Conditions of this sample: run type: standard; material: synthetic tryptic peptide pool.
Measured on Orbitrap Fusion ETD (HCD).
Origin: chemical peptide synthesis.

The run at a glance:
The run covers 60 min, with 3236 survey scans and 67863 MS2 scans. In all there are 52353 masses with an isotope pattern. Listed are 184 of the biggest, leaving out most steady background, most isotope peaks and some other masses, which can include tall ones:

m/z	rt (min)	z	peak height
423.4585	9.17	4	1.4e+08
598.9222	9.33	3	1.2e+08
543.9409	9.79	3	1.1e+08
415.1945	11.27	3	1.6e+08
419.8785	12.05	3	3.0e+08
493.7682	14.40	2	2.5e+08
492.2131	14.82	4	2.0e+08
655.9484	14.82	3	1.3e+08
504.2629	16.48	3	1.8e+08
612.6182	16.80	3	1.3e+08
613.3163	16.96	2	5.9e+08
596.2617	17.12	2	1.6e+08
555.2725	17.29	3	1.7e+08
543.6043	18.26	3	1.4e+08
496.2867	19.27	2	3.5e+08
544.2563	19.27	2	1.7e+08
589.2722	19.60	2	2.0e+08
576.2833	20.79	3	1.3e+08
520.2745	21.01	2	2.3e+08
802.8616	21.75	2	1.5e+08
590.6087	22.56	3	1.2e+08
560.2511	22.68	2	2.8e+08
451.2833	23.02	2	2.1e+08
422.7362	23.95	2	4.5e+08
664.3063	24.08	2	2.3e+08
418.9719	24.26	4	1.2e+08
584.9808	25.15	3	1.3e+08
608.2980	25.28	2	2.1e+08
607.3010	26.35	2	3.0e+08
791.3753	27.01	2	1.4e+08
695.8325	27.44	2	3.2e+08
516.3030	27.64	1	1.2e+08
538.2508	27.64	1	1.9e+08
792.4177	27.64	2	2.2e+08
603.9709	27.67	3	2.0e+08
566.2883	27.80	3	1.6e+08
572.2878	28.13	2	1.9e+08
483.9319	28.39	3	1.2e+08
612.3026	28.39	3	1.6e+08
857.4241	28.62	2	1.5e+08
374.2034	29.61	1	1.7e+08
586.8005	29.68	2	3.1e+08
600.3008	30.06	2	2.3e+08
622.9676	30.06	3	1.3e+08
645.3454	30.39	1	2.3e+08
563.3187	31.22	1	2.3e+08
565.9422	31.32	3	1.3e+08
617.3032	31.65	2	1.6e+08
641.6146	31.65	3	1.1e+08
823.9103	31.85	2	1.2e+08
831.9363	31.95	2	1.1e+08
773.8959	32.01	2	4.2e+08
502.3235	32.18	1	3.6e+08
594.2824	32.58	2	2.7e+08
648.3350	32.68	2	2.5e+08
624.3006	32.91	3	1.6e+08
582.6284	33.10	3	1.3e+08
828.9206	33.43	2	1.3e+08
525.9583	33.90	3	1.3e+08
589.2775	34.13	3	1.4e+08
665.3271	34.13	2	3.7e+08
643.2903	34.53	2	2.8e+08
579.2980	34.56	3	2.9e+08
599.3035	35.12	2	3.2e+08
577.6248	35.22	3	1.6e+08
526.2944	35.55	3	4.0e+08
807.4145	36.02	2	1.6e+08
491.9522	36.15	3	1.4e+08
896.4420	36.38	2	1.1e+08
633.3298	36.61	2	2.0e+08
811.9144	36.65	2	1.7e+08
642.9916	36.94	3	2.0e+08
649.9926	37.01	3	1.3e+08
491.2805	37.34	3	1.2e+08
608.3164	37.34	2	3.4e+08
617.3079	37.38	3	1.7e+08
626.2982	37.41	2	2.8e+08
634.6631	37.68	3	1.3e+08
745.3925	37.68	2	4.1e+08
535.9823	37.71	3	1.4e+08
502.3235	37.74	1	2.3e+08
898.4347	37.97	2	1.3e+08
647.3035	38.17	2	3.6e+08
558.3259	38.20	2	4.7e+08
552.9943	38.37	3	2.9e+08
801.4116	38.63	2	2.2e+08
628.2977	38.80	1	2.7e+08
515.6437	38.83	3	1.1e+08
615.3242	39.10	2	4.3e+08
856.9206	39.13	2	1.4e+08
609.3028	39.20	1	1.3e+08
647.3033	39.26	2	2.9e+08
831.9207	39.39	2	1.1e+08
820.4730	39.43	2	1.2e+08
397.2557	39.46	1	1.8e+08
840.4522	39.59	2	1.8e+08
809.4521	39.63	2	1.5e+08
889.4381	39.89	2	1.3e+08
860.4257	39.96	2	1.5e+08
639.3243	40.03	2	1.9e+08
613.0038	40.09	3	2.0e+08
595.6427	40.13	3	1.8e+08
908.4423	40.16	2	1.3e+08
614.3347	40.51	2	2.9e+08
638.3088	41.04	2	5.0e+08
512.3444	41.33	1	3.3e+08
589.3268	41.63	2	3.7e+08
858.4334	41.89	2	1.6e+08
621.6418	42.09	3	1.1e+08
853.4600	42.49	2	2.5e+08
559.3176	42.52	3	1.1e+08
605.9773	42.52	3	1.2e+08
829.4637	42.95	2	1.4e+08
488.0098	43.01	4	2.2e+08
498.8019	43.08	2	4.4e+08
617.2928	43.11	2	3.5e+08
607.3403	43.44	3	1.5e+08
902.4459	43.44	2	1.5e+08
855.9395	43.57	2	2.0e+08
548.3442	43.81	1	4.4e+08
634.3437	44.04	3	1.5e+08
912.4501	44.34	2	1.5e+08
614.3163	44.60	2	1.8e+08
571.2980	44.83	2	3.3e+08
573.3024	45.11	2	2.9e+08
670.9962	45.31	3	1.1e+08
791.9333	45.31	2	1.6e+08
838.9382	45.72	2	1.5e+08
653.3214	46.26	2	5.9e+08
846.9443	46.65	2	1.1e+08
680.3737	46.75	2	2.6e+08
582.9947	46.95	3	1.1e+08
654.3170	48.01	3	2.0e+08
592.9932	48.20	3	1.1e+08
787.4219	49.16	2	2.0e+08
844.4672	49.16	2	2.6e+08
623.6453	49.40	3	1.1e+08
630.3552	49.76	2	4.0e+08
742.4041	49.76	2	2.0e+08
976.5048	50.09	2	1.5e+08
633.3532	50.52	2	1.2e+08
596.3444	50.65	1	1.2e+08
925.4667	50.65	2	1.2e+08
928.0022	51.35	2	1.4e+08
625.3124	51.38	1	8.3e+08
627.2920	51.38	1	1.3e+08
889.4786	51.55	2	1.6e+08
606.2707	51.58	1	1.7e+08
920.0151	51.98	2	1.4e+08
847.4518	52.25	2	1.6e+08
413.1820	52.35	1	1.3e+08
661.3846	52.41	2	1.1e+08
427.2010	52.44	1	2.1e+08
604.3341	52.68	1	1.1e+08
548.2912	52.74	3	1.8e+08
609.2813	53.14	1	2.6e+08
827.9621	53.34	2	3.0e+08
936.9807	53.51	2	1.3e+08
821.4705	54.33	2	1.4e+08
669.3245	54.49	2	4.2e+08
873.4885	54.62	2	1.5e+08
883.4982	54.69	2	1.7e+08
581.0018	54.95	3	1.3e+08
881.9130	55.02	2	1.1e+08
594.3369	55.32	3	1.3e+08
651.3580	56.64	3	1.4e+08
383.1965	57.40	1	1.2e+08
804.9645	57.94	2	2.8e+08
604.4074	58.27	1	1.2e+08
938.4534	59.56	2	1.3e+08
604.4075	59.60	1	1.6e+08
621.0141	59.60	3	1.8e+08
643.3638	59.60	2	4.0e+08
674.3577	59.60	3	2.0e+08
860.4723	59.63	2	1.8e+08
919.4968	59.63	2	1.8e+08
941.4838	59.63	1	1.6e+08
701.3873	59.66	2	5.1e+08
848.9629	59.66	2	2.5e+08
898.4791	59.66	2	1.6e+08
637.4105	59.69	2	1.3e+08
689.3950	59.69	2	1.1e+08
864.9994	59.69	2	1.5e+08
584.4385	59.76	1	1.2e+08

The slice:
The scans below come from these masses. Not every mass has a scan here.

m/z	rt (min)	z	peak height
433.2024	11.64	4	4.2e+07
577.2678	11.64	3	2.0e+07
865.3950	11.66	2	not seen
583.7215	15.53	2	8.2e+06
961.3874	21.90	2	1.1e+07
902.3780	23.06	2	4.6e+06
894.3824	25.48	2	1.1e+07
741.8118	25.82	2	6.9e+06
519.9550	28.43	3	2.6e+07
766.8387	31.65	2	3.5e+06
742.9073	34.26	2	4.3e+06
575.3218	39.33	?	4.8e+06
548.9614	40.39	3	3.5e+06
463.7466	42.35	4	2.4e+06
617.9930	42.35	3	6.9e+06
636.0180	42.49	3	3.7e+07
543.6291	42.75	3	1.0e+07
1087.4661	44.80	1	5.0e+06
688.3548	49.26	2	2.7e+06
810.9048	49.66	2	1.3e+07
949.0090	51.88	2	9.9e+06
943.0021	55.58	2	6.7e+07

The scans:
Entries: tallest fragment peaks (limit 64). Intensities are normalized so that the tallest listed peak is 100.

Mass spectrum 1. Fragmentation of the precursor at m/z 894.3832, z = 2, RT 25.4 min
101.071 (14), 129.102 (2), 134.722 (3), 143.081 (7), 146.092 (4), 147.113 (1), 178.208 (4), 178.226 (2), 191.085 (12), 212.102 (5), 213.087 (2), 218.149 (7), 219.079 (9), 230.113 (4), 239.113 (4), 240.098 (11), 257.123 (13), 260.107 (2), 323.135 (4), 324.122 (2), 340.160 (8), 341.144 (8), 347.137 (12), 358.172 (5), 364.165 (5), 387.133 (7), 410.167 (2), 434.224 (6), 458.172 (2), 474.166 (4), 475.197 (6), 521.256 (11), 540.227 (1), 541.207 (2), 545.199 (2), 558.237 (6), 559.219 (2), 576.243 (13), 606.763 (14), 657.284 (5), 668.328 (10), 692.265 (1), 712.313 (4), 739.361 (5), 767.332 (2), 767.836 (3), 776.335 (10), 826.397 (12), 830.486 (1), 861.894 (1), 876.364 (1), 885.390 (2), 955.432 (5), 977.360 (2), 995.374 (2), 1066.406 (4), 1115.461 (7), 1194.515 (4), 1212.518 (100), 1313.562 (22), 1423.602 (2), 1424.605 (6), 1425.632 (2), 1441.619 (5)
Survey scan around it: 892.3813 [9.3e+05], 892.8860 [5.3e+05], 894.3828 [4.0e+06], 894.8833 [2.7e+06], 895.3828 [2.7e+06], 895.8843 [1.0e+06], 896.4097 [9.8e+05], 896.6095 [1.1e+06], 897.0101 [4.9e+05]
Peak labels:
101.071: imm. Q
129.102: y1-H2O
147.113: y1
191.085: a2
212.102: internal-QT-H2O
218.149: y2
219.079: b2
230.113: internal-QT
257.123: internal-QQ
260.107: internal-MQ
340.160: internal-QQT-H2O
347.137: b3
358.172: internal-QQT
387.133: internal-PC(+57.02)E
434.224: y4
458.172: b4-NH3
474.166: internal-PC(+57.02)ES
475.197: b4
521.256: y5
545.199: internal-PC(+57.02)ESA
558.237: y10++
559.219: b5-NH3
576.243: b5
606.763: y11++
657.284: y12++
668.328: y6
692.265: internal-PC(+57.02)ESAF
712.313: y13-H2O++
739.361: y7
776.335: y14-H2O++
826.397: y8
955.432: y9
1115.461: y10
1194.515: y11-H2O
1212.518: y11
1313.562: y12
1424.605: y13-NH3
1425.632: y13-NH3 isotope
Candidate: SMQQTPC(+57.02)ESAFSSEAK
Reliability: 0.99
Next best: -

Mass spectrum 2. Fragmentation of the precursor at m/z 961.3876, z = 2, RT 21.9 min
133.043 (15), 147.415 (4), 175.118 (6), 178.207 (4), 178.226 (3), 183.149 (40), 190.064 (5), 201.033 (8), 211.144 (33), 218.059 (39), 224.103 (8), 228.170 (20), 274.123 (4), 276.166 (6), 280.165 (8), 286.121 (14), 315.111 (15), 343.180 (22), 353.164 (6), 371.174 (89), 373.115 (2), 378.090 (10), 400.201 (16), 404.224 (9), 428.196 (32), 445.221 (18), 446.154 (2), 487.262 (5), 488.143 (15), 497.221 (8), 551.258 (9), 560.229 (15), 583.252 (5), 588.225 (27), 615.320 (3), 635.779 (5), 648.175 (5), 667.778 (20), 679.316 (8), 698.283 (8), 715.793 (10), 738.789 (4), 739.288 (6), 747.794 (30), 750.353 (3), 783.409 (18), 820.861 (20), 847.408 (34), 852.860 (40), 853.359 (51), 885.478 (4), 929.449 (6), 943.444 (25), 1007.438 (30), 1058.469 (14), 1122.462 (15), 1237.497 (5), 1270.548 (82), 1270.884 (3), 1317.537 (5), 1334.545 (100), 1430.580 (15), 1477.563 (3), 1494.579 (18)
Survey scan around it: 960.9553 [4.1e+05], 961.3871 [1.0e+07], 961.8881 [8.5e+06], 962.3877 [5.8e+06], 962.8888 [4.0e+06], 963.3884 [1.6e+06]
Peak labels:
133.043: imm. C(cam)
175.118: y1
183.149: internal-PL-CO
190.064: a2
211.144: internal-PL
218.059: b2
274.123: internal-LC(+57.02)
276.166: y2
315.111: b3
371.174: internal-C(+57.02)PL
373.115: internal-C(+57.02)PD
400.201: a4
404.224: y3
428.196: b4
487.262: y4-CH4SO
488.143: internal-C(+57.02)PDD
551.258: y4
560.229: a5
583.252: internal-PLC(+57.02)PD
588.225: b5
615.320: y5-CH4SO
635.779: y11-CH4SO++
667.778: y11++
679.316: y5
698.283: internal-PLC(+57.02)PDD
715.793: y12-CH4SO++
738.789: y12-H2O++
739.288: y12-H2O++ isotope
747.794: y12++
750.353: y6
783.409: y7-CH4SO
820.861: y14-CH4SO++
847.408: y7
852.860: y14++
853.359: y14++ isotope
943.444: y8-CH4SO
1007.438: y8
1058.469: y9-CH4SO
1122.462: y9
1237.497: y10
1270.548: y11-CH4SO
1334.545: y11
1430.580: y12-CH4SO
1477.563: y12-NH3
1494.579: y12
Candidate: GC(+57.02)PLC(+57.02)PDDC(+57.02)PAQM(+15.99)QTR
Reliability: 0.99
Next best: -

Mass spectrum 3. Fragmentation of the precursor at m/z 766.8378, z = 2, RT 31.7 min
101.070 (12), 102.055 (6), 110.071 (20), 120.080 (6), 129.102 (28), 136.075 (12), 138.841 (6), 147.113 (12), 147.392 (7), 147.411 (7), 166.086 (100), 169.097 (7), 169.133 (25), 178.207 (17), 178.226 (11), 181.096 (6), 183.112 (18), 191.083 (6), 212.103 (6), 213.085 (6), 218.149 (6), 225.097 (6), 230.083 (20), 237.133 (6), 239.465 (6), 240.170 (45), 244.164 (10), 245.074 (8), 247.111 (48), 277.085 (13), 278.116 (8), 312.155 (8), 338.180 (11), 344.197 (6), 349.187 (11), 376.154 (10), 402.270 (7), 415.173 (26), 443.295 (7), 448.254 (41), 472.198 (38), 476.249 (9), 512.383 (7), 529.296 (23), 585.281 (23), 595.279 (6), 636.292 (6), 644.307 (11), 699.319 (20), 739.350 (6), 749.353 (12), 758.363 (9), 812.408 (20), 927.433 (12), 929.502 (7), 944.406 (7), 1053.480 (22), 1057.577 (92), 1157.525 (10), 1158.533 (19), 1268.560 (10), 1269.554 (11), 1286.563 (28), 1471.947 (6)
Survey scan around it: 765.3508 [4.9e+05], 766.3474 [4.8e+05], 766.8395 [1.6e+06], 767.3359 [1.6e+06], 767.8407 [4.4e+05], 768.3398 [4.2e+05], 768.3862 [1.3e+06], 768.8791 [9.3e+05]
Peak labels:
102.055: imm. E
110.071: imm. H
183.112: b2-CH4SO
247.111: b2
278.116: y2
312.155: b3-CH4SO
376.154: b3
415.173: y3
472.198: y4
585.281: y5
699.319: y6
812.408: y7
927.433: y8
1157.525: y10
1268.560: y11-H2O
1269.554: y11-H2O isotope
1286.563: y11
Candidate: VM(+15.99)ETEDLNLGHVC(+57.02)
Reliability: 0.99
Next best: -

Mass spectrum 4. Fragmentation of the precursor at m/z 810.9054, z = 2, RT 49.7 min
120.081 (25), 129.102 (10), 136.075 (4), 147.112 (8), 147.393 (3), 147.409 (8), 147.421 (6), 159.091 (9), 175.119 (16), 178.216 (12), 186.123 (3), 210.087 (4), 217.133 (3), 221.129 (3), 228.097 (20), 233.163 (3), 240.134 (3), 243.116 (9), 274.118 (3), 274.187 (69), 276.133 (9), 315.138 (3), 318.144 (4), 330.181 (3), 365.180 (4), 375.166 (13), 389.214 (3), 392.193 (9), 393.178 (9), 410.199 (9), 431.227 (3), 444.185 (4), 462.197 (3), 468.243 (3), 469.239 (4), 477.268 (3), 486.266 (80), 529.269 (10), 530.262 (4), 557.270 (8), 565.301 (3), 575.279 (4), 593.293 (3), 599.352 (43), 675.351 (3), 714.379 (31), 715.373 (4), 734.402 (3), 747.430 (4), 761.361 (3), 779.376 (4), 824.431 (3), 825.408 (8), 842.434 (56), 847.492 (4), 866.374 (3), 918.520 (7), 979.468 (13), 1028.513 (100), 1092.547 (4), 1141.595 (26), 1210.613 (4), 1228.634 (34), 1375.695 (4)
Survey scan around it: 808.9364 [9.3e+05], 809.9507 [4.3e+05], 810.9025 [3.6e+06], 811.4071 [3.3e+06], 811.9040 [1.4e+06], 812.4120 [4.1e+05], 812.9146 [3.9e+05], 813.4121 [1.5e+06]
Peak labels:
120.081: imm. F
159.091: imm. W
175.119: y1
228.097: b3-H2O
274.187: y2
365.180: a4
375.166: b4-H2O
389.214: y3
393.178: b4
462.197: b5-H2O
469.239: y4-NH3
486.266: y4
565.301: a6
575.279: b6-H2O
593.293: b6
599.352: y5
714.379: y6
715.373: y6 isotope
761.361: b7-H2O
779.376: b7
824.431: y7-H2O
825.408: y7-NH3
842.434: y7
1028.513: y8
1141.595: y9
1210.613: y10-H2O
1228.634: y10
1375.695: y11
Candidate: GSTFSLWQDIPDVR
Reliability: 0.99
Next best: -

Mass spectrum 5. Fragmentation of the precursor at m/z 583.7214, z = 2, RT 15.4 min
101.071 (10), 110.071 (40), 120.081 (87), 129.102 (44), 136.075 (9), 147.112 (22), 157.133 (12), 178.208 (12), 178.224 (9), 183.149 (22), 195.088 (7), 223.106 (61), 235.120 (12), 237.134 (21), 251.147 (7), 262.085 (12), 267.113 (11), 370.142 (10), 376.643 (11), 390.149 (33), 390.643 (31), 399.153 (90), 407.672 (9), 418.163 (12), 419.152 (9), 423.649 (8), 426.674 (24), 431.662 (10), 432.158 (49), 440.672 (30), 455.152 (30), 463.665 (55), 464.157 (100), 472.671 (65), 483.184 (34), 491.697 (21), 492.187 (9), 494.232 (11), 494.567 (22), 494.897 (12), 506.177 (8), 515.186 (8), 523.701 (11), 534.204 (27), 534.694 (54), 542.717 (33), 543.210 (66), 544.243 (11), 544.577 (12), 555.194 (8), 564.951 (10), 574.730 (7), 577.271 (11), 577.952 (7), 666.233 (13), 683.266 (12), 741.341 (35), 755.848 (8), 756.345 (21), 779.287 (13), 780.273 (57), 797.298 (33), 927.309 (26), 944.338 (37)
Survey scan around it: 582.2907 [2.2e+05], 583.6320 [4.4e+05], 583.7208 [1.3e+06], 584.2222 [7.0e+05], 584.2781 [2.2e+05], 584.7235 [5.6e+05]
Peak labels:
101.071: a1
110.071: imm. H
120.081: imm. F
223.106: y2
262.085: internal-NM(+15.99)
267.113: internal-HE
370.142: y3
390.149: b6-H2O++
390.643: b6-NH3++
399.153: b6++
463.665: b7-H2O++
464.157: b7-NH3++
472.671: b7++
555.194: b4
666.233: b5-NH3
683.266: b5
779.287: b6-H2O
780.273: b6-NH3
797.298: b6
927.309: b7-NH3
944.338: b7
Candidate: QC(+57.02)HEQNM(+15.99)FG
Reliability: 0.99
Next best: -

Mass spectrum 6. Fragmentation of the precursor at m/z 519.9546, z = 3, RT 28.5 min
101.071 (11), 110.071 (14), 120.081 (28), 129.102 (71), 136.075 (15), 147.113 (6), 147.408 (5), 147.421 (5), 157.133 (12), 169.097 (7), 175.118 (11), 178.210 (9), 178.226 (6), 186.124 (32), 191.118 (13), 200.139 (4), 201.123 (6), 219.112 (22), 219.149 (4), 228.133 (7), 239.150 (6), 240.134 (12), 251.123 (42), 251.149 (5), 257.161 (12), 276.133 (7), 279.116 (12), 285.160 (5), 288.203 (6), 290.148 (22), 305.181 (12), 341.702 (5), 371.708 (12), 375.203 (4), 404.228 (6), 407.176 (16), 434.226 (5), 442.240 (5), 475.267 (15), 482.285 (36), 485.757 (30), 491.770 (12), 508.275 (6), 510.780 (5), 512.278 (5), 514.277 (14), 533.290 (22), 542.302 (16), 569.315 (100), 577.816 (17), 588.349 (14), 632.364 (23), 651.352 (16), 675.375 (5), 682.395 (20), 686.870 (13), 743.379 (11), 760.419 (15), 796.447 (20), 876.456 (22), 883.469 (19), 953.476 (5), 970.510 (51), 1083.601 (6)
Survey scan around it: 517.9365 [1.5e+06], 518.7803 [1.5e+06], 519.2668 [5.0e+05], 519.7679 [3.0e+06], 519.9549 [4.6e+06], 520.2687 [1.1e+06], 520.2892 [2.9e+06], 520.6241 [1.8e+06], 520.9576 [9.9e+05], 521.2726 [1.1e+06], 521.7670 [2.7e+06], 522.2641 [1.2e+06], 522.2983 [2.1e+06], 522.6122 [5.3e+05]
Peak labels:
110.071: imm. H
120.081: b3-H2O++
169.097: b2-NH3
175.118: y1
186.124: b2
191.118: internal-AF-CO
200.139: internal-KA
201.123: internal-IS
219.112: internal-AF
228.133: internal-NL
239.150: b3-H2O
240.134: b3-NH3
251.149: internal-HL
257.161: b3
285.160: y5++
288.203: y2
290.148: internal-AFA
341.702: y6++
404.228: b4
442.240: y8++
475.267: b5
482.285: y4
485.757: y9++
514.277: precursor-NH3+++
533.290: y10-H2O++
542.302: y10++
569.315: y5
577.816: y11++
588.349: b6
651.352: y12++
675.375: b7
682.395: y6
686.870: y13++
796.447: y7
876.456: b9
883.469: y8
953.476: y9-NH3
970.510: y9
1083.601: y10
Candidate: GKAFAISSNLSGHLR
Reliability: 0.99
Next best: -

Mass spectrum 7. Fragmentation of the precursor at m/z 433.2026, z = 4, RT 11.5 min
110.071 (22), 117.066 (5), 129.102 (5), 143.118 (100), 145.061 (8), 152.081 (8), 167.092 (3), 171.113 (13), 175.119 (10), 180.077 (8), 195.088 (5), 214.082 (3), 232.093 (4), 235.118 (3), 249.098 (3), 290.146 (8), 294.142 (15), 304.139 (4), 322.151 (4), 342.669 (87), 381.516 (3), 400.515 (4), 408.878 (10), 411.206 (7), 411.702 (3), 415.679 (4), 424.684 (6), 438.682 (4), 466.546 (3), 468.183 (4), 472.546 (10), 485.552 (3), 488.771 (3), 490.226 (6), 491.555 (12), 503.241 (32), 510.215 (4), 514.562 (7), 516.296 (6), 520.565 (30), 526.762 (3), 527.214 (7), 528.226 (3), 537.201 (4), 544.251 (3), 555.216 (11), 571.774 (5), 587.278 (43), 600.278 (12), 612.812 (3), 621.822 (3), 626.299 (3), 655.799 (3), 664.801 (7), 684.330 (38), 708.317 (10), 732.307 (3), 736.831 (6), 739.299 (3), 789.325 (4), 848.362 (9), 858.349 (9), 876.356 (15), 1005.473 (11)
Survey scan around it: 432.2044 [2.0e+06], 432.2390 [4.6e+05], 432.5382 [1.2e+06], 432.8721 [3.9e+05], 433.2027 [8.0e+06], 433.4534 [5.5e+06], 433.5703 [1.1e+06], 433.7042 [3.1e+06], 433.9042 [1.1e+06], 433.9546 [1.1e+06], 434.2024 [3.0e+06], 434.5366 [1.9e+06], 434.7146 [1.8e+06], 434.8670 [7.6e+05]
Peak labels:
110.071: imm. H
117.066: internal-SG-CO
143.118: a2
145.061: internal-SG
167.092: internal-GH-CO
171.113: b2
175.119: y1
195.088: internal-GH
214.082: internal-SGS-H2O
232.093: internal-SGS
235.118: internal-HP
290.146: y2
294.142: y5++
304.139: internal-HPS-H2O
322.151: internal-HPS
342.669: y6++
381.516: y10+++
472.546: y13+++
490.226: y4
491.555: y14+++
503.241: y9++
510.215: internal-PPAED
520.565: y15+++
571.774: y10++
587.278: y5
600.278: y11++
655.799: y12-H2O++
664.801: y12++
684.330: y6
708.317: y13++
736.831: y14++
1005.473: y9
Candidate: GISGSEGHPSHPPAEDR
Reliability: 0.99
Next best: -

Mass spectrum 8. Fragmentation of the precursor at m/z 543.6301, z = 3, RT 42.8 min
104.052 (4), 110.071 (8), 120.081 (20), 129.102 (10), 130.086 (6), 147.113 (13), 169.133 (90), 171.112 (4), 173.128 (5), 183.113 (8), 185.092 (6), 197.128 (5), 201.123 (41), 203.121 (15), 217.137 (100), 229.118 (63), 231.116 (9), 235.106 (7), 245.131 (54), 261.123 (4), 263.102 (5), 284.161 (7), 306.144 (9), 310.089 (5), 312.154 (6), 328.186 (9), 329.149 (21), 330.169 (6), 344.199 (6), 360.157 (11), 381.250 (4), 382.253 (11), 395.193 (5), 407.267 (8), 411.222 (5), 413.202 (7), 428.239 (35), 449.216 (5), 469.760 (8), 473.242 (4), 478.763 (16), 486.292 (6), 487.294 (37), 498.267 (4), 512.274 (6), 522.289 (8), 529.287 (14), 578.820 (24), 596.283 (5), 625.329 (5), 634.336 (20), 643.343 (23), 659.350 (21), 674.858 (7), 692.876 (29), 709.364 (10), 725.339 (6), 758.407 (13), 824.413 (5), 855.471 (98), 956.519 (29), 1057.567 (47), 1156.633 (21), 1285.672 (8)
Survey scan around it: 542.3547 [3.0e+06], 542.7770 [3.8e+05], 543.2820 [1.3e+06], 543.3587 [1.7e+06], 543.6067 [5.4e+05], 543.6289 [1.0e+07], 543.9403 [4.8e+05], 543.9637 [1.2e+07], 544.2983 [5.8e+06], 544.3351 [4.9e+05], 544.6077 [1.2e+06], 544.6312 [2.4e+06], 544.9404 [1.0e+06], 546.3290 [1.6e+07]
Peak labels:
104.052: imm. M
110.071: imm. H
120.081: imm. F
129.102: y1-H2O
130.086: y1-NH3
147.113: y1
169.133: internal-PV-CO
173.128: internal-VT-CO
183.113: internal-VT-H2O
197.128: internal-PV
201.123: internal-VT
203.121: internal-MV-CO
217.137: a2
229.118: internal-VE
231.116: internal-MV
235.106: internal-DF-CO
245.131: b2
263.102: internal-DF
312.154: internal-EVT-H2O
328.186: internal-VEV
330.169: internal-EVT
344.199: b3
360.157: internal-MVE
407.267: y3
428.239: y7++
449.216: internal-PVHD
469.760: y8-H2O++
473.242: b4
478.763: y8++
522.289: y4
529.287: y9++
578.820: y10++
596.283: internal-PVHDF
634.336: y11-H2O++
643.343: y11++
659.350: y5
692.876: y12++
709.364: internal-PVHDFL
855.471: y7
956.519: y8
1057.567: y9
1156.633: y10
1285.672: y11
Candidate: LMVEVTTPVHDFLK
Reliability: 0.99
Next best: -

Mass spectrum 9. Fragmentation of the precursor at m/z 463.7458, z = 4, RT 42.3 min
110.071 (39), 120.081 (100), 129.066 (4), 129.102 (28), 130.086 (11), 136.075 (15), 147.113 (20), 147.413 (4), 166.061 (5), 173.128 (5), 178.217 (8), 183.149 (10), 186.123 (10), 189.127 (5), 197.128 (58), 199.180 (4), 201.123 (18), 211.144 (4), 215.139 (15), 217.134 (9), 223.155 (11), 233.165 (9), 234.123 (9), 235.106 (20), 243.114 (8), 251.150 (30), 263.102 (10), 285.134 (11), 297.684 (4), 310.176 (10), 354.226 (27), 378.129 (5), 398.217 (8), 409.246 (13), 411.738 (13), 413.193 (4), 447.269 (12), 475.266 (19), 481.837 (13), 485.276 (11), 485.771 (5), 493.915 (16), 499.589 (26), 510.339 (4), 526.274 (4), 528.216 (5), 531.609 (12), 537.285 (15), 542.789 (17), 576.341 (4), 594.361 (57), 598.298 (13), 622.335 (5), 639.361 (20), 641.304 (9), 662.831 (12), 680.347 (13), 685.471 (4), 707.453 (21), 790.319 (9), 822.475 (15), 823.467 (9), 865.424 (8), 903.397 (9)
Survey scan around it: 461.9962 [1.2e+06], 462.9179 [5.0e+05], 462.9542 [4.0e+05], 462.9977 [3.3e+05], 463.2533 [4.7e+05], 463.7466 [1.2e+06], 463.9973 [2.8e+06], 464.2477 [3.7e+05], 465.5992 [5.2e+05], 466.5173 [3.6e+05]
Peak labels:
110.071: imm. H
120.081: imm. F
129.102: y1-H2O
130.086: y1-NH3
136.075: imm. Y
147.113: y1
186.123: internal-GK
215.139: a2
223.155: internal-LH-CO
235.106: internal-DF-CO
251.150: internal-LH
263.102: internal-DF
285.134: internal-HF
297.684: y5++
310.176: y2
354.226: y6++
378.129: internal-DFD
398.217: internal-LHF
409.246: y3
411.738: y7++
413.193: internal-HFQ
475.266: b4-H2O
485.276: y8++
485.771: y8++ isotope
499.589: y12+++
526.274: internal-LHFQ
528.216: internal-HFQD
537.285: y13+++
542.789: y9++
594.361: y5
598.298: y10-NH3++
622.335: b5-H2O
680.347: y11++
707.453: y6
822.475: y7
823.467: y7 isotope
865.424: b7-H2O
Candidate: ELLHFQDFDIGKVYK
Reliability: 0.99
Next best: -

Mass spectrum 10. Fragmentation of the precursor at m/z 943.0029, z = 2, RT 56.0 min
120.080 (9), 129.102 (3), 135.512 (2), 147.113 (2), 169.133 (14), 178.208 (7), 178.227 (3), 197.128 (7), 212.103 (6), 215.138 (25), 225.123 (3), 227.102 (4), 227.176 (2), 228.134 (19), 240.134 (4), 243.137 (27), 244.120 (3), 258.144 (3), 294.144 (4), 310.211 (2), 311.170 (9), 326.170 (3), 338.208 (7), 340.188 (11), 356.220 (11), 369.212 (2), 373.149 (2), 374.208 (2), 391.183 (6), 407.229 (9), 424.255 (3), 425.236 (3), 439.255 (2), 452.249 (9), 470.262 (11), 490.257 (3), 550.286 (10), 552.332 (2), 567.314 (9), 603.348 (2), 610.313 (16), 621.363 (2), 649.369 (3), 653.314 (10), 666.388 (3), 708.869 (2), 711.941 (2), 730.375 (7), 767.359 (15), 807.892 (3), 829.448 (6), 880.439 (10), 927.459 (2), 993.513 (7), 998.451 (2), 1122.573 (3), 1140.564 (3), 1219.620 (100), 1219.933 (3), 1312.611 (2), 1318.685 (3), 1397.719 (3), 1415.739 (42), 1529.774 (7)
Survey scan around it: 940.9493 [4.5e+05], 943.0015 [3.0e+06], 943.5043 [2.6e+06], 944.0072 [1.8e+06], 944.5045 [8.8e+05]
Peak labels:
129.102: y1-H2O
147.113: y1
169.133: internal-PV-CO
197.128: internal-PV
212.103: internal-NP
215.138: a2
225.123: b2-H2O
227.102: internal-PE
227.176: internal-LL
228.134: internal-LN
243.137: b2
258.144: y2-H2O
311.170: internal-NPV
326.170: internal-VPE
338.208: b3-H2O
340.188: internal-PEI
356.220: b3
391.183: y3
424.255: internal-LNPV
439.255: internal-VPEI
452.249: b4-H2O
470.262: b4
490.257: y4
550.286: b5-NH3
567.314: b5
610.313: y10++
653.314: y5
666.388: b6
730.375: internal-PEIINY
767.359: y6
880.439: y7
993.513: y8
1122.573: y9
1219.620: y10
1318.685: y11
1397.719: y12-H2O
1415.739: y12
1529.774: y13
Candidate: ELLNPVPEIINYVDEK
Reliability: 0.99
Next best: -

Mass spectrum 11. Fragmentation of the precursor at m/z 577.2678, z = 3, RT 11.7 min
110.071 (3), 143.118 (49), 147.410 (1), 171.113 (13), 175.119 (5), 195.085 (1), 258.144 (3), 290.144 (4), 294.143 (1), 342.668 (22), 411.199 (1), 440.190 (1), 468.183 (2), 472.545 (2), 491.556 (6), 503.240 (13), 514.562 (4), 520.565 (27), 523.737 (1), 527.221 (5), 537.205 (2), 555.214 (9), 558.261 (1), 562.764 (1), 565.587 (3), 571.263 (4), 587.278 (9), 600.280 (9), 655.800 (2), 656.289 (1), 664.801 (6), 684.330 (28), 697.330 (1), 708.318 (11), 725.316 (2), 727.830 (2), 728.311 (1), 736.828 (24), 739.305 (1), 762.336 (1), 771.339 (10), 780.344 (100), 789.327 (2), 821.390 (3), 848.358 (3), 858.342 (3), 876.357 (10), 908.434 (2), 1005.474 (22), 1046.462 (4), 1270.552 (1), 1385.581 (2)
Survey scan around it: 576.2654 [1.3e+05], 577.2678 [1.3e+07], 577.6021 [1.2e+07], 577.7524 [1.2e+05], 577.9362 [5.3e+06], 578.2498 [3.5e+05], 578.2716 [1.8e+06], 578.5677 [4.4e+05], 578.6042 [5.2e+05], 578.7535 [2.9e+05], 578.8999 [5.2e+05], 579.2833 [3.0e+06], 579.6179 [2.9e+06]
Same neutral mass as scan 7, at another charge and at about the same time. Recurring here: scan 7's y9, y9++, y11++, y12++, y13++, y14++, y14+++ and y15+++.
Peak labels:
110.071: imm. H
143.118: a2
171.113: b2
175.119: y1
195.085: internal-GH
258.144: b3
290.144: y2
294.143: y5++
342.668: y6++
411.199: y7++
491.556: y14+++
503.240: y9++
520.565: y15+++
523.737: b11++
558.261: y16+++
562.764: y10-H2O++
571.263: precursor-H2O+++
587.278: y5
600.280: y11++
655.800: y12-H2O++
664.801: y12++
684.330: y6
697.330: a8
708.318: y13++
725.316: b8
727.830: y14-H2O++
728.311: y14-NH3++
736.828: y14++
771.339: y15-H2O++
780.344: y15++
821.390: y7
1005.474: y9
1046.462: b11
Candidate: GISGSEGHPSHPPAEDR
Reliability: 0.99
Next best: -

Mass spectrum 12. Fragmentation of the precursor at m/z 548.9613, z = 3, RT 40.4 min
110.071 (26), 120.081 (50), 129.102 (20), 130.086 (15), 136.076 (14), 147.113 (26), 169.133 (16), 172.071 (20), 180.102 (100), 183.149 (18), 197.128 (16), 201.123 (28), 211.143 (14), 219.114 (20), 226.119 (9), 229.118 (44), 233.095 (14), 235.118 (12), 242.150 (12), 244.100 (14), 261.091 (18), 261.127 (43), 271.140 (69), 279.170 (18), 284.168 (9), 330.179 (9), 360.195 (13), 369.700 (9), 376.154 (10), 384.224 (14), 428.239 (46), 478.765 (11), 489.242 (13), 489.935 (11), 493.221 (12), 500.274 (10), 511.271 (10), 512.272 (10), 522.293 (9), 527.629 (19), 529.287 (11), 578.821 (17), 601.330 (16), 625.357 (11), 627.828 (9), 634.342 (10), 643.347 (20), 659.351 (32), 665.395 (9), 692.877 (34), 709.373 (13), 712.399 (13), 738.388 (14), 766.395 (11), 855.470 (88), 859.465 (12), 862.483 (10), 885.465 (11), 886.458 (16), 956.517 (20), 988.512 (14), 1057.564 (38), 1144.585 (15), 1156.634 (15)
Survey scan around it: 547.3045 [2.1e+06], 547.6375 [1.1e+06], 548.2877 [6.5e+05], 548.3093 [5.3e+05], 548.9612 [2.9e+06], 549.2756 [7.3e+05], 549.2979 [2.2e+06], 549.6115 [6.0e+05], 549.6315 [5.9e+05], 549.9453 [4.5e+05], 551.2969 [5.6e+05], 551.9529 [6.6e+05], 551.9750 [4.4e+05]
Against scan 8, the neutral mass is about 15.99 Da heavier. Recurring here: that scan's y8, y8++, y9, y9++, y10, y10++, y11++ and y12++. Moved by the same mass: scan 8's b2 to 261.127, b3 to 360.195, b4 to 489.242.
Peak labels:
110.071: imm. H
120.081: imm. F
129.102: y1-H2O
130.086: y1-NH3
147.113: y1
197.128: b2-CH4SO
201.123: internal-VT
229.118: internal-VE
261.127: b2
330.179: y5++
360.195: b3
376.154: internal-M(+15.99)VE
428.239: y7++
478.765: y8++
489.242: b4
511.271: y13+++
522.293: y4
527.629: precursor-CH4SO+++
529.287: y9++
578.821: y10++
625.357: b6-CH4SO
634.342: y11-H2O++
643.347: y11++
659.351: y5
692.877: y12++
709.373: internal-PVHDFL
766.395: y13++
855.470: y7
956.517: y8
1057.564: y9
1156.634: y10
Candidate: LM(+15.99)VEVTTPVHDFLK
Reliability: 0.99
Next best: -

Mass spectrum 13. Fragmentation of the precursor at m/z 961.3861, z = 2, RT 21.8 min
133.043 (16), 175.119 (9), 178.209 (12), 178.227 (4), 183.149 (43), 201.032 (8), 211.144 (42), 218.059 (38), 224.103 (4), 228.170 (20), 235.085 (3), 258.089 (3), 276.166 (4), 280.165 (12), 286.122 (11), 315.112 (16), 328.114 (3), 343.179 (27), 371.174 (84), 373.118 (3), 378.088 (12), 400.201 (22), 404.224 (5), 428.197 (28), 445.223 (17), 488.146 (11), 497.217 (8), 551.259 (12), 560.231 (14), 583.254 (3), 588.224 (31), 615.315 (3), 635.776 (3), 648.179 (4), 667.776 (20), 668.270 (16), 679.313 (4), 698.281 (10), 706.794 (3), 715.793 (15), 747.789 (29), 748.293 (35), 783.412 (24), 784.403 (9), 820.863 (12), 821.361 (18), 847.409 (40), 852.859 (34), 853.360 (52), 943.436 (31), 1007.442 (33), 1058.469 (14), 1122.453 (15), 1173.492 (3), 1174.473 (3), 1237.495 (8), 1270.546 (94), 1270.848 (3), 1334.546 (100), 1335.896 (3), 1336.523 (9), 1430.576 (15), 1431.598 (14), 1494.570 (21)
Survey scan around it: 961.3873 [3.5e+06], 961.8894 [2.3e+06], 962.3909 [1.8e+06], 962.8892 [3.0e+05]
The same precursor as scan 2 and at about the same time. Shared peaks include that scan's y8, y9, y10, y11, y11++, y12, y12++ and y14++.
Peak labels:
133.043: imm. C(cam)
175.119: y1
218.059: b2
276.166: y2
315.112: b3
328.114: internal-PDD
371.174: internal-C(+57.02)PL
373.118: internal-C(+57.02)PD
400.201: a4
404.224: y3
428.197: b4
488.146: internal-C(+57.02)PDD
551.259: y4
560.231: a5
583.254: internal-PLC(+57.02)PD
588.224: b5
615.315: y5-CH4SO
635.776: y11-CH4SO++
667.776: y11++
668.270: y11++ isotope
679.313: y5
698.281: internal-PLC(+57.02)PDD
715.793: y12-CH4SO++
747.789: y12++
748.293: y12++ isotope
783.412: y7-CH4SO
784.403: y7-CH4SO isotope
820.863: y14-CH4SO++
821.361: y14-CH4SO++ isotope
847.409: y7
852.859: y14++
853.360: y14++ isotope
943.436: y8-CH4SO
1007.442: y8
1058.469: y9-CH4SO
1122.453: y9
1173.492: y10-CH4SO
1237.495: y10
1270.546: y11-CH4SO
1334.546: y11
1430.576: y12-CH4SO
1431.598: y12-CH4SO isotope
1494.570: y12
Candidate: GC(+57.02)PLC(+57.02)PDDC(+57.02)PAQM(+15.99)QTR
Reliability: 0.99
Next best: -

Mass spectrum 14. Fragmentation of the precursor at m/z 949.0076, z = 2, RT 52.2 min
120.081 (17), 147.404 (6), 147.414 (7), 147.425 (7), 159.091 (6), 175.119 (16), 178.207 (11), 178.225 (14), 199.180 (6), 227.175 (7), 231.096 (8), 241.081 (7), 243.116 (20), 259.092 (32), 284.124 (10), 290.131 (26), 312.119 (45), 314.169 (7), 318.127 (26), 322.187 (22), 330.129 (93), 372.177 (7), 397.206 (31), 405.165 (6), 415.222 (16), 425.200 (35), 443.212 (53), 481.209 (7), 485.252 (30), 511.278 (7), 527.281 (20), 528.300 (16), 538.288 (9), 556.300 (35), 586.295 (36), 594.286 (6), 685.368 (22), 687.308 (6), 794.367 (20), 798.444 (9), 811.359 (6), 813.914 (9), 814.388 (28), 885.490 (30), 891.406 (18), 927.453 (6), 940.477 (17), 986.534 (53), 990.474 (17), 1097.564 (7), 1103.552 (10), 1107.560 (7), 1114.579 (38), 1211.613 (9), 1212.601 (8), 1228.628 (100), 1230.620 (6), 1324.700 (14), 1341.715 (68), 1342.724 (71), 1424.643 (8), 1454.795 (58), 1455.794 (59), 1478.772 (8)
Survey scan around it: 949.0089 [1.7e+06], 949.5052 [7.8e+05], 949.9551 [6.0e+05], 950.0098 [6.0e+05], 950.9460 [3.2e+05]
Peak labels:
120.081: imm. F
175.119: y1
199.180: internal-IL-CO
227.175: internal-IL
231.096: a2
241.081: b2-H2O
259.092: b2
312.119: b3-H2O
314.169: internal-EAI
322.187: y2
330.129: b3
415.222: a4
425.200: b4-H2O
443.212: b4
485.252: y3
528.300: a5
538.288: b5-H2O
556.300: b5
586.295: y4
685.368: y5
798.444: y6
885.490: y7
940.477: precursor-NH3++
986.534: y8
1097.564: y9-NH3
1114.579: y9
1211.613: y10-NH3
1212.601: y10-NH3 isotope
1228.628: y10
1324.700: y11-NH3
1341.715: y11
1342.724: y11 isotope
1454.795: y12
1455.794: y12 isotope
Candidate: EEAILLNQTSLVTYFR
Reliability: 0.99
Next best: -

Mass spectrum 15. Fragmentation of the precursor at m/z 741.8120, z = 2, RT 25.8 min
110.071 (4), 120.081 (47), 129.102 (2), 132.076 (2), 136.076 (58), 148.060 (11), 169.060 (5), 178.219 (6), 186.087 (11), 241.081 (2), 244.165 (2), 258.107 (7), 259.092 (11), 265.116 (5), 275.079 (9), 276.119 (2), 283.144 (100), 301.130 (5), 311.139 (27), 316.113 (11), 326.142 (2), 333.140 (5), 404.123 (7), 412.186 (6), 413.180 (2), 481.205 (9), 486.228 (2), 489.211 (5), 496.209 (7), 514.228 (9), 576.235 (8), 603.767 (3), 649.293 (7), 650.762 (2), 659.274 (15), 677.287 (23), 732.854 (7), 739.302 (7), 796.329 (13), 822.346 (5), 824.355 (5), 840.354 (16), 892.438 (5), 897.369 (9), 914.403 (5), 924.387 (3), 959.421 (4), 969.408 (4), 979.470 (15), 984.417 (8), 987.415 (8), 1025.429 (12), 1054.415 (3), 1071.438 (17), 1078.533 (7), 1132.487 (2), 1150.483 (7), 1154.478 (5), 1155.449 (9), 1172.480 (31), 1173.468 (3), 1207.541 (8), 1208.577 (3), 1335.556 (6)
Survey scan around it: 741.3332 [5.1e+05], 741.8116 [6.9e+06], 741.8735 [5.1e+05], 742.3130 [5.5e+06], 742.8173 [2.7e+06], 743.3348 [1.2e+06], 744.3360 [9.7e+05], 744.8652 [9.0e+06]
Peak labels:
110.071: imm. H
120.081: imm. F
136.076: imm. Y
148.060: y1
186.087: internal-GQ
258.107: y2-H2O
259.092: y2-NH3
265.116: internal-YT
276.119: y2
283.144: a2
301.130: internal-HY
311.139: b2
316.113: y3-NH3
326.142: internal-STH
333.140: y3
412.186: b3
413.180: internal-SSTH
481.205: b4-H2O
489.211: internal-STHY
496.209: y4
659.274: y5
796.329: y6
824.355: b7
897.369: y7
959.421: a8
969.408: b8-H2O
984.417: y8
987.415: b8
1054.415: y9-NH3
1071.438: y9
1132.487: b9-H2O
1150.483: b9
1154.478: y10-H2O
1155.449: y10-NH3
1172.480: y10
1173.468: y10 isotope
1335.556: b11
Candidate: FYTSSTHYYGQE
Reliability: 0.99
Next best: -

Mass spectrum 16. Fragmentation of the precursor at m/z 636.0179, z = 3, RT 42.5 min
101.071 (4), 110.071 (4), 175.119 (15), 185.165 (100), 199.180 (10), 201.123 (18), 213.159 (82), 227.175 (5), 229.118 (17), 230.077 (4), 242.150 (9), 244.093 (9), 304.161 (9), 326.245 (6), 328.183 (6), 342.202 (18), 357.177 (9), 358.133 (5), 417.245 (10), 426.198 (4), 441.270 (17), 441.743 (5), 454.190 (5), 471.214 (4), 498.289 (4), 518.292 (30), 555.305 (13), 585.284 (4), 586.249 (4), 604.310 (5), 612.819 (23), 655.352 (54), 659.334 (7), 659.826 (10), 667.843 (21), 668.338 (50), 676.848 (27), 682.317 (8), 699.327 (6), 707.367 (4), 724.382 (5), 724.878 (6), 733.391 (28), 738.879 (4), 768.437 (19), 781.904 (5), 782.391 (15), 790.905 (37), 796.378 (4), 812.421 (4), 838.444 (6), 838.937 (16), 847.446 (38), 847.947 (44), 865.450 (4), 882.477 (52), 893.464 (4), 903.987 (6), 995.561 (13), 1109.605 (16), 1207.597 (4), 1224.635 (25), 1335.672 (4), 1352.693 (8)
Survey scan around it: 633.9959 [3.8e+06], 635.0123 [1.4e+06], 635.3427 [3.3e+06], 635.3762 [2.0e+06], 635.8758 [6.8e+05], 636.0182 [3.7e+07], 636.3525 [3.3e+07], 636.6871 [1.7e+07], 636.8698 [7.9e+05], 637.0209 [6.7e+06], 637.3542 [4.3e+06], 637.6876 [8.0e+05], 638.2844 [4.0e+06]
Peak labels:
101.071: imm. Q
110.071: imm. H
175.119: y1
185.165: a2
199.180: internal-LL-CO
201.123: internal-LD-CO
213.159: b2
227.175: internal-LL
229.118: internal-LD
230.077: internal-DN
242.150: internal-IQ
244.093: internal-QD
304.161: y2
326.245: b3
328.183: y5++
342.202: internal-LLD
357.177: internal-DIQ
358.133: internal-QDN
417.245: y3
441.270: b4
441.743: y7++
471.214: internal-IQDN
498.289: y8++
518.292: y4
555.305: y9++
604.310: y10-NH3++
612.819: y10++
655.352: y5
667.843: y11-H2O++
668.338: y11-NH3++
676.848: y11++
724.382: y12-H2O++
724.878: y12-NH3++
733.391: y12++
768.437: y6
781.904: y13-H2O++
782.391: y13-NH3++
790.905: y13++
838.444: y14-H2O++
838.937: y14-NH3++
847.446: y14++
847.947: y14++ isotope
865.450: y7-NH3
882.477: y7
893.464: b8-H2O
903.987: y15++
995.561: y8
1109.605: y9
1207.597: y10-NH3
1224.635: y10
1335.672: y11-NH3
1352.693: y11
Candidate: VLLDIQDNINIHTIER
Reliability: 0.99
Next best: -

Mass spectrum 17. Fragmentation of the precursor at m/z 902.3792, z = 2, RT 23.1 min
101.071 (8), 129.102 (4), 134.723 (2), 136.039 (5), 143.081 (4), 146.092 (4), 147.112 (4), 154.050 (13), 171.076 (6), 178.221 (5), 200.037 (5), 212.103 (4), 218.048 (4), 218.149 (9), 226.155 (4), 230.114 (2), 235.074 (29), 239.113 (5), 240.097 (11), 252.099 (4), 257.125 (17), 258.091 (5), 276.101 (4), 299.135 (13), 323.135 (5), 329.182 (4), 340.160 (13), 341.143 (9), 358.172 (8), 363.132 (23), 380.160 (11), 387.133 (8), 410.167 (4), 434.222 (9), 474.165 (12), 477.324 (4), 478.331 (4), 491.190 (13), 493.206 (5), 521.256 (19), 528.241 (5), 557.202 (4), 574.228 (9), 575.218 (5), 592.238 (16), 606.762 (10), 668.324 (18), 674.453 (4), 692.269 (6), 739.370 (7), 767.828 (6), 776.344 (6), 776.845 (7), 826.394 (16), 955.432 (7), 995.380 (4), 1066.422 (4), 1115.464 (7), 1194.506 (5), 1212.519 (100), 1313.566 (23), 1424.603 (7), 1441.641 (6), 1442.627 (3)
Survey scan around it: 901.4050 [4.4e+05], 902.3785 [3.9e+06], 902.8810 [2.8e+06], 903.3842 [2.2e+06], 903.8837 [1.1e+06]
Against scan 1, the neutral mass is about 15.99 Da heavier. The peaks in common include scan 1's y5, y6, y8, y9, y10, y11, y11++ and y12. Moved by the same mass: that scan's b2 to 235.074, b3 to 363.132, b4 to 491.190, b5 to 592.238.
Peak labels:
101.071: imm. Q
129.102: y1-H2O
147.112: y1
171.076: b2-CH4SO
212.103: internal-QT-H2O
218.149: y2
230.114: internal-QT
235.074: b2
257.125: internal-QQ
258.091: internal-PC(+57.02)
276.101: internal-M(+15.99)Q
299.135: b3-CH4SO
329.182: y3-H2O
340.160: internal-QQT-H2O
358.172: internal-QQT
363.132: b3
387.133: internal-PC(+57.02)E
434.222: y4
474.165: b4-NH3
491.190: b4
521.256: y5
528.241: b5-CH4SO
574.228: b5-H2O
592.238: b5
606.762: y11++
668.324: y6
692.269: internal-PC(+57.02)ESAF
776.344: y14-H2O++
776.845: y14-H2O++ isotope
826.394: y8
955.432: y9
1115.464: y10
1194.506: y11-H2O
1212.519: y11
1313.566: y12
1424.603: y13-NH3
Candidate: SM(+15.99)QQTPC(+57.02)ESAFSSEAK
Reliability: 0.99
Next best: -

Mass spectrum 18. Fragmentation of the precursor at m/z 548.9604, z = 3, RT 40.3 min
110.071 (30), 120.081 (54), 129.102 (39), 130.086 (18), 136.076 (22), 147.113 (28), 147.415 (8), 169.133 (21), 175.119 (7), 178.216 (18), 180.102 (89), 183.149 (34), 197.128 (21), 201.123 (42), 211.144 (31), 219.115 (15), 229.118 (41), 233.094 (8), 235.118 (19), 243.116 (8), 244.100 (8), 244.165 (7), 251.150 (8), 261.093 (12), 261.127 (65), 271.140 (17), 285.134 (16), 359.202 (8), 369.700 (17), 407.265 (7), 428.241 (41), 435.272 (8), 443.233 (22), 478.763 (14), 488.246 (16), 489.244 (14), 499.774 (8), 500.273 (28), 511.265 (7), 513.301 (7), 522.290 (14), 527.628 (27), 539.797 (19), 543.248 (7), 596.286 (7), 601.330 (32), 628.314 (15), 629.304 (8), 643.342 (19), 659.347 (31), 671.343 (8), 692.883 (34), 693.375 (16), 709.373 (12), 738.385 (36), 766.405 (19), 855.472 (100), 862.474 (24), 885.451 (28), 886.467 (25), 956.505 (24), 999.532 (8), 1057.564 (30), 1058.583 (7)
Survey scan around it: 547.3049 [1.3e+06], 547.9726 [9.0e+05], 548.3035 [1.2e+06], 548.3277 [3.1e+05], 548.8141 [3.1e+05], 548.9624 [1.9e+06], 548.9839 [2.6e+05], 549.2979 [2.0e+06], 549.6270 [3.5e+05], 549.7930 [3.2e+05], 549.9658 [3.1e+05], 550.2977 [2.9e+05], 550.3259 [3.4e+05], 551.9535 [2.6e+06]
Same precursor as scan 12 and at about the same time. The peaks in common include that scan's y7++, y8, y8++, y9, y11++, y12++, y13++ and y13+++.
Peak labels:
110.071: imm. H
120.081: imm. F
129.102: y1-H2O
130.086: y1-NH3
147.113: y1
197.128: b2-CH4SO
243.116: b2-H2O
261.127: b2
407.265: y3
428.241: y7++
478.763: y8++
489.244: b4
511.265: y13+++
522.290: y4
527.628: precursor-CH4SO+++
596.286: internal-PVHDF
643.342: y11++
659.347: y5
671.343: b6-H2O
692.883: y12++
693.375: y12++ isotope
709.373: internal-PVHDFL
766.405: y13++
855.472: y7
956.505: y8
1057.564: y9
1058.583: y9 isotope
Candidate: LM(+15.99)VEVTTPVHDFLK
Reliability: 0.99
Next best: -

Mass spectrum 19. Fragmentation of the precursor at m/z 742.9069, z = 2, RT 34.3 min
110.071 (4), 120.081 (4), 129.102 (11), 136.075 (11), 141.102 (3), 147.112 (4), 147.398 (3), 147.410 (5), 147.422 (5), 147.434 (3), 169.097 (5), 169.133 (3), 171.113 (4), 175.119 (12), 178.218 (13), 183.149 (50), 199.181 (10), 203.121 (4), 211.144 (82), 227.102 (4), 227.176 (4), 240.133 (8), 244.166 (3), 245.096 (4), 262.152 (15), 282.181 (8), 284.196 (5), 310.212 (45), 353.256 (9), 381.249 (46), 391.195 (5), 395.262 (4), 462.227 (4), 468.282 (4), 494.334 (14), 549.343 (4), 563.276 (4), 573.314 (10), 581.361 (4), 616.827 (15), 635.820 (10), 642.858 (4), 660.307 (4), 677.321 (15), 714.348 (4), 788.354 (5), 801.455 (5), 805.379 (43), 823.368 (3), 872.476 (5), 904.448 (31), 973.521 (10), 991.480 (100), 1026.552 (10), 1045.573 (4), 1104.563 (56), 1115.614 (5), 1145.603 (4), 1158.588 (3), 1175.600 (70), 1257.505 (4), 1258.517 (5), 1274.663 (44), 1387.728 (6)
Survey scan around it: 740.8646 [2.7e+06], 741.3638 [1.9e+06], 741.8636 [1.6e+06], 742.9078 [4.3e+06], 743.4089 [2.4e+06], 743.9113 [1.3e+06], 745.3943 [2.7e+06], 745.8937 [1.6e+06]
Peak labels:
171.113: internal-VA
175.119: y1
183.149: a2
211.144: b2
262.152: y2
284.196: internal-LVA
310.212: b3
353.256: a4
381.249: b4
391.195: y3
462.227: y4
494.334: b5
563.276: y5
581.361: b6
677.321: y6
788.354: y7-NH3
805.379: y7
904.448: y8
991.480: y9
1104.563: y10
1175.600: y11
1274.663: y12
Candidate: PLVALSVQNTAESR
Reliability: 0.99
Next best: -

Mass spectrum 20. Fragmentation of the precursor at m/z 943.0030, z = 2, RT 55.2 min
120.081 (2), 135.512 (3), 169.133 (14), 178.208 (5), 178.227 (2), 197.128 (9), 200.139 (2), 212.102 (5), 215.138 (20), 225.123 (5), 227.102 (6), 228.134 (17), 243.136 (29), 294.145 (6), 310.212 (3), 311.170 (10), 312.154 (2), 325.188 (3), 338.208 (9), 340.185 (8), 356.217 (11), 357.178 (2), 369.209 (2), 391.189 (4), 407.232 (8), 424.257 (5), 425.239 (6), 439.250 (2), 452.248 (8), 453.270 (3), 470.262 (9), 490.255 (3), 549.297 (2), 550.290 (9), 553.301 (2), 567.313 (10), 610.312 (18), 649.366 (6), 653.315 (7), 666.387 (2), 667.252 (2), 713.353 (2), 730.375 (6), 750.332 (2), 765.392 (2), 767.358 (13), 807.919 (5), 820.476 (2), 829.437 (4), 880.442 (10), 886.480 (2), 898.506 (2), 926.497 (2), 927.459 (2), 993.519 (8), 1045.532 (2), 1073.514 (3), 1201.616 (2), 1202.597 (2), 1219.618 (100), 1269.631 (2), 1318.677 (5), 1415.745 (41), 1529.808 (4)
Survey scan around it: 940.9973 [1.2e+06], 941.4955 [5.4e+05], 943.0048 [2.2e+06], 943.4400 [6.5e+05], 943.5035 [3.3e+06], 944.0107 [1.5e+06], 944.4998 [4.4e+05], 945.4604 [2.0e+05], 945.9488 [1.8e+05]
The same precursor as scan 10. Recurring here: that scan's y5, y6, y7, y8, y10, y10++, y11 and y12.
Peak labels:
169.133: internal-PV-CO
197.128: internal-PV
200.139: internal-LN-CO
212.102: internal-NP
215.138: a2
225.123: b2-H2O
227.102: internal-PE
228.134: internal-LN
243.136: b2
311.170: internal-NPV
325.188: internal-LNP
338.208: b3-H2O
340.185: internal-PEI
356.217: b3
391.189: y3
424.257: internal-LNPV
439.250: internal-VPEI
452.248: b4-H2O
453.270: internal-PEII
470.262: b4
490.255: y4
549.297: b5-H2O
550.290: b5-NH3
567.313: b5
610.312: y10++
649.366: b6-NH3
653.315: y5
666.387: b6
730.375: internal-PEIINY
750.332: y6-NH3
765.392: y13++
767.358: y6
880.442: y7
993.519: y8
1201.616: y10-H2O
1202.597: y10-NH3
1219.618: y10
1318.677: y11
1415.745: y12
1529.808: y13
Candidate: ELLNPVPEIINYVDEK
Reliability: 0.99
Next best: -

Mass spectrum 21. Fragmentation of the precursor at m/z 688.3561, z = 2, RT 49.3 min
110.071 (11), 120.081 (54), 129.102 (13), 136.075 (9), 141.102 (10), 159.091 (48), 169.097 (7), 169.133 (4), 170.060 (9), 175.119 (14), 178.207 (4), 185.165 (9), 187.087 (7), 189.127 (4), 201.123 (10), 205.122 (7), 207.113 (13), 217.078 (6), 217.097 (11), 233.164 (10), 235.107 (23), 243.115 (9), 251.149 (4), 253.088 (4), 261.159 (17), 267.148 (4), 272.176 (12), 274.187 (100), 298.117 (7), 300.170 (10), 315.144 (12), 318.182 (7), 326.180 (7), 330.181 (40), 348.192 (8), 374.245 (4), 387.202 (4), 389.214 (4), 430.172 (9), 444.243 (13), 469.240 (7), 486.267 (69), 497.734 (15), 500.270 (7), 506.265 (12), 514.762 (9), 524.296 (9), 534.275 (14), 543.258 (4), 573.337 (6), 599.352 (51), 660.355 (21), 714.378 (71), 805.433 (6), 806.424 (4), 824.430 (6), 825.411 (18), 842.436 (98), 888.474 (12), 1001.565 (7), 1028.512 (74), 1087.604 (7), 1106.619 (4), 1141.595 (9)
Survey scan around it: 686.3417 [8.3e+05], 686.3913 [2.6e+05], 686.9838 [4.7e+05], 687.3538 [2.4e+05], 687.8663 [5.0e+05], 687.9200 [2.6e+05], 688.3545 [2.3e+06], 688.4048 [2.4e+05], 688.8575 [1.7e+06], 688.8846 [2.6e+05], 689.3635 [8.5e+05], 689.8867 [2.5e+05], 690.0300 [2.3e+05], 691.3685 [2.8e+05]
Compared with scan 4, this peptide measures about 245.10 Da lighter. The peaks in common include scan 4's y2, y3, y4, y5, y6, y7, y8 and y9. Moved by the same mass: that scan's b6 to 348.192 (b3 here), b7 to 534.275 (b4 here).
Peak labels:
120.081: imm. F
159.091: imm. W
175.119: y1
201.123: internal-SL
207.113: a2
217.097: b2-H2O
235.107: b2
272.176: internal-LW-CO
274.187: y2
300.170: internal-LW
315.144: internal-WQ
330.181: b3-H2O
348.192: b3
387.202: internal-SLW
389.214: y3
430.172: internal-WQD
469.240: y4-NH3
486.267: y4
514.762: y8++
534.275: b4
543.258: internal-LWQD
599.352: y5
714.378: y6
824.430: y7-H2O
825.411: y7-NH3
842.436: y7
1028.512: y8
1141.595: y9
Candidate: FSLWQDIPDVR
Reliability: 0.99
Next best: -

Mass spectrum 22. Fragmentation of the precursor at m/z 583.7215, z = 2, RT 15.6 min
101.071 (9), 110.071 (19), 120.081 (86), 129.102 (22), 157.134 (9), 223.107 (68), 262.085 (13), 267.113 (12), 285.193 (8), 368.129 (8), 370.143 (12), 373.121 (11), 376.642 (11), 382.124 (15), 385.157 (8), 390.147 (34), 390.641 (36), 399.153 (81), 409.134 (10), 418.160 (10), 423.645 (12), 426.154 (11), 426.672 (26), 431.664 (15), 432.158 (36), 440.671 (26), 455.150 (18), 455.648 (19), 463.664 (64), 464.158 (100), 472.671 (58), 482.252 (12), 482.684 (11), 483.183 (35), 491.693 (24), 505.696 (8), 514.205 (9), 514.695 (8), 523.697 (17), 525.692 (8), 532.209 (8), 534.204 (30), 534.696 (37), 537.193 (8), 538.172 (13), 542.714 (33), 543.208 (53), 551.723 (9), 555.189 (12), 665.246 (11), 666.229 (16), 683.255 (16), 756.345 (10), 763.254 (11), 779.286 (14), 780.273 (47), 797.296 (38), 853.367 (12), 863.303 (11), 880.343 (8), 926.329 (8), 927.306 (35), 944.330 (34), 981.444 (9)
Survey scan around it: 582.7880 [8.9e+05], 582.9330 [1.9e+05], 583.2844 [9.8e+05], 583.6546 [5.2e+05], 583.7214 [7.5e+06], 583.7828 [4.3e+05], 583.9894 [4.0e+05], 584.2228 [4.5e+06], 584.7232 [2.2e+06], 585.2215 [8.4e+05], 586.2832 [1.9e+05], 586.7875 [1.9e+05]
Same precursor as scan 5 and at about the same time. Recurring here: that scan's b5, b6, b6++, b7, b7++, y2 and y3.
Peak labels:
101.071: a1
110.071: imm. H
120.081: imm. F
223.107: y2
262.085: internal-NM(+15.99)
267.113: internal-HE
370.143: y3
390.147: b6-H2O++
390.641: b6-NH3++
399.153: b6++
426.154: b3
463.664: b7-H2O++
464.158: b7-NH3++
472.671: b7++
538.172: b4-NH3
551.723: precursor-CH4SO++
555.189: internal-C(+57.02)HEQ
665.246: b5-H2O
666.229: b5-NH3
683.255: b5
779.286: b6-H2O
780.273: b6-NH3
797.296: b6
880.343: b7-CH4SO
926.329: b7-H2O
927.306: b7-NH3
944.330: b7
Candidate: QC(+57.02)HEQNM(+15.99)FG
Reliability: 0.99
Next best: -

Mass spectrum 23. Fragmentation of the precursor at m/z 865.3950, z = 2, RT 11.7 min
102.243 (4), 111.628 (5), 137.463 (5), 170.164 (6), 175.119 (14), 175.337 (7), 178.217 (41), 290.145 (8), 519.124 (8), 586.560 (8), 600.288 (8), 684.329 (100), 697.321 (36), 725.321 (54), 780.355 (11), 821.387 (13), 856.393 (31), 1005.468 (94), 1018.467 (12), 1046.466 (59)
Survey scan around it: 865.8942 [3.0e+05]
Same neutral mass as scan 7, in a different charge state and at about the same time. The peaks in common include scan 7's y1, y2, y6, y9 and y11++.
Peak labels:
175.119: y1
290.145: y2
600.288: y11++
684.329: y6
697.321: a8
725.321: b8
780.355: y15++
821.387: y7
856.393: precursor-H2O++
1005.468: y9
1018.467: a11
1046.466: b11
Candidate: GISGSEGHPSHPPAEDR
Reliability: 0.90
Next best: -

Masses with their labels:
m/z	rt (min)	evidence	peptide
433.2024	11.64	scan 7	GISGSEGHPSHPPAEDR
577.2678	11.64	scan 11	GISGSEGHPSHPPAEDR
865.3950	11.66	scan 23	GISGSEGHPSHPPAEDR
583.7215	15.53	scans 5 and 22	QC(+57.02)HEQNM(+15.99)FG
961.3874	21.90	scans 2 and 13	GC(+57.02)PLC(+57.02)PDDC(+57.02)PAQM(+15.99)QTR
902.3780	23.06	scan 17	SM(+15.99)QQTPC(+57.02)ESAFSSEAK
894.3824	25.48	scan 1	SMQQTPC(+57.02)ESAFSSEAK
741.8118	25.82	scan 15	FYTSSTHYYGQE
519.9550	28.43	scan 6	GKAFAISSNLSGHLR
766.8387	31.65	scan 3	VM(+15.99)ETEDLNLGHVC(+57.02)
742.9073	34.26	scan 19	PLVALSVQNTAESR
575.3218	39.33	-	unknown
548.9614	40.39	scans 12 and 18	LM(+15.99)VEVTTPVHDFLK
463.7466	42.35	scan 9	ELLHFQDFDIGKVYK
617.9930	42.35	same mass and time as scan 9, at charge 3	ELLHFQDFDIGKVYK
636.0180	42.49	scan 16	VLLDIQDNINIHTIER
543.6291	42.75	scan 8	LMVEVTTPVHDFLK
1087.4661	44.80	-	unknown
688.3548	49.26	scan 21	FSLWQDIPDVR
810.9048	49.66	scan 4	GSTFSLWQDIPDVR
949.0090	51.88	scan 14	EEAILLNQTSLVTYFR
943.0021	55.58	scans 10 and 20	ELLNPVPEIINYVDEK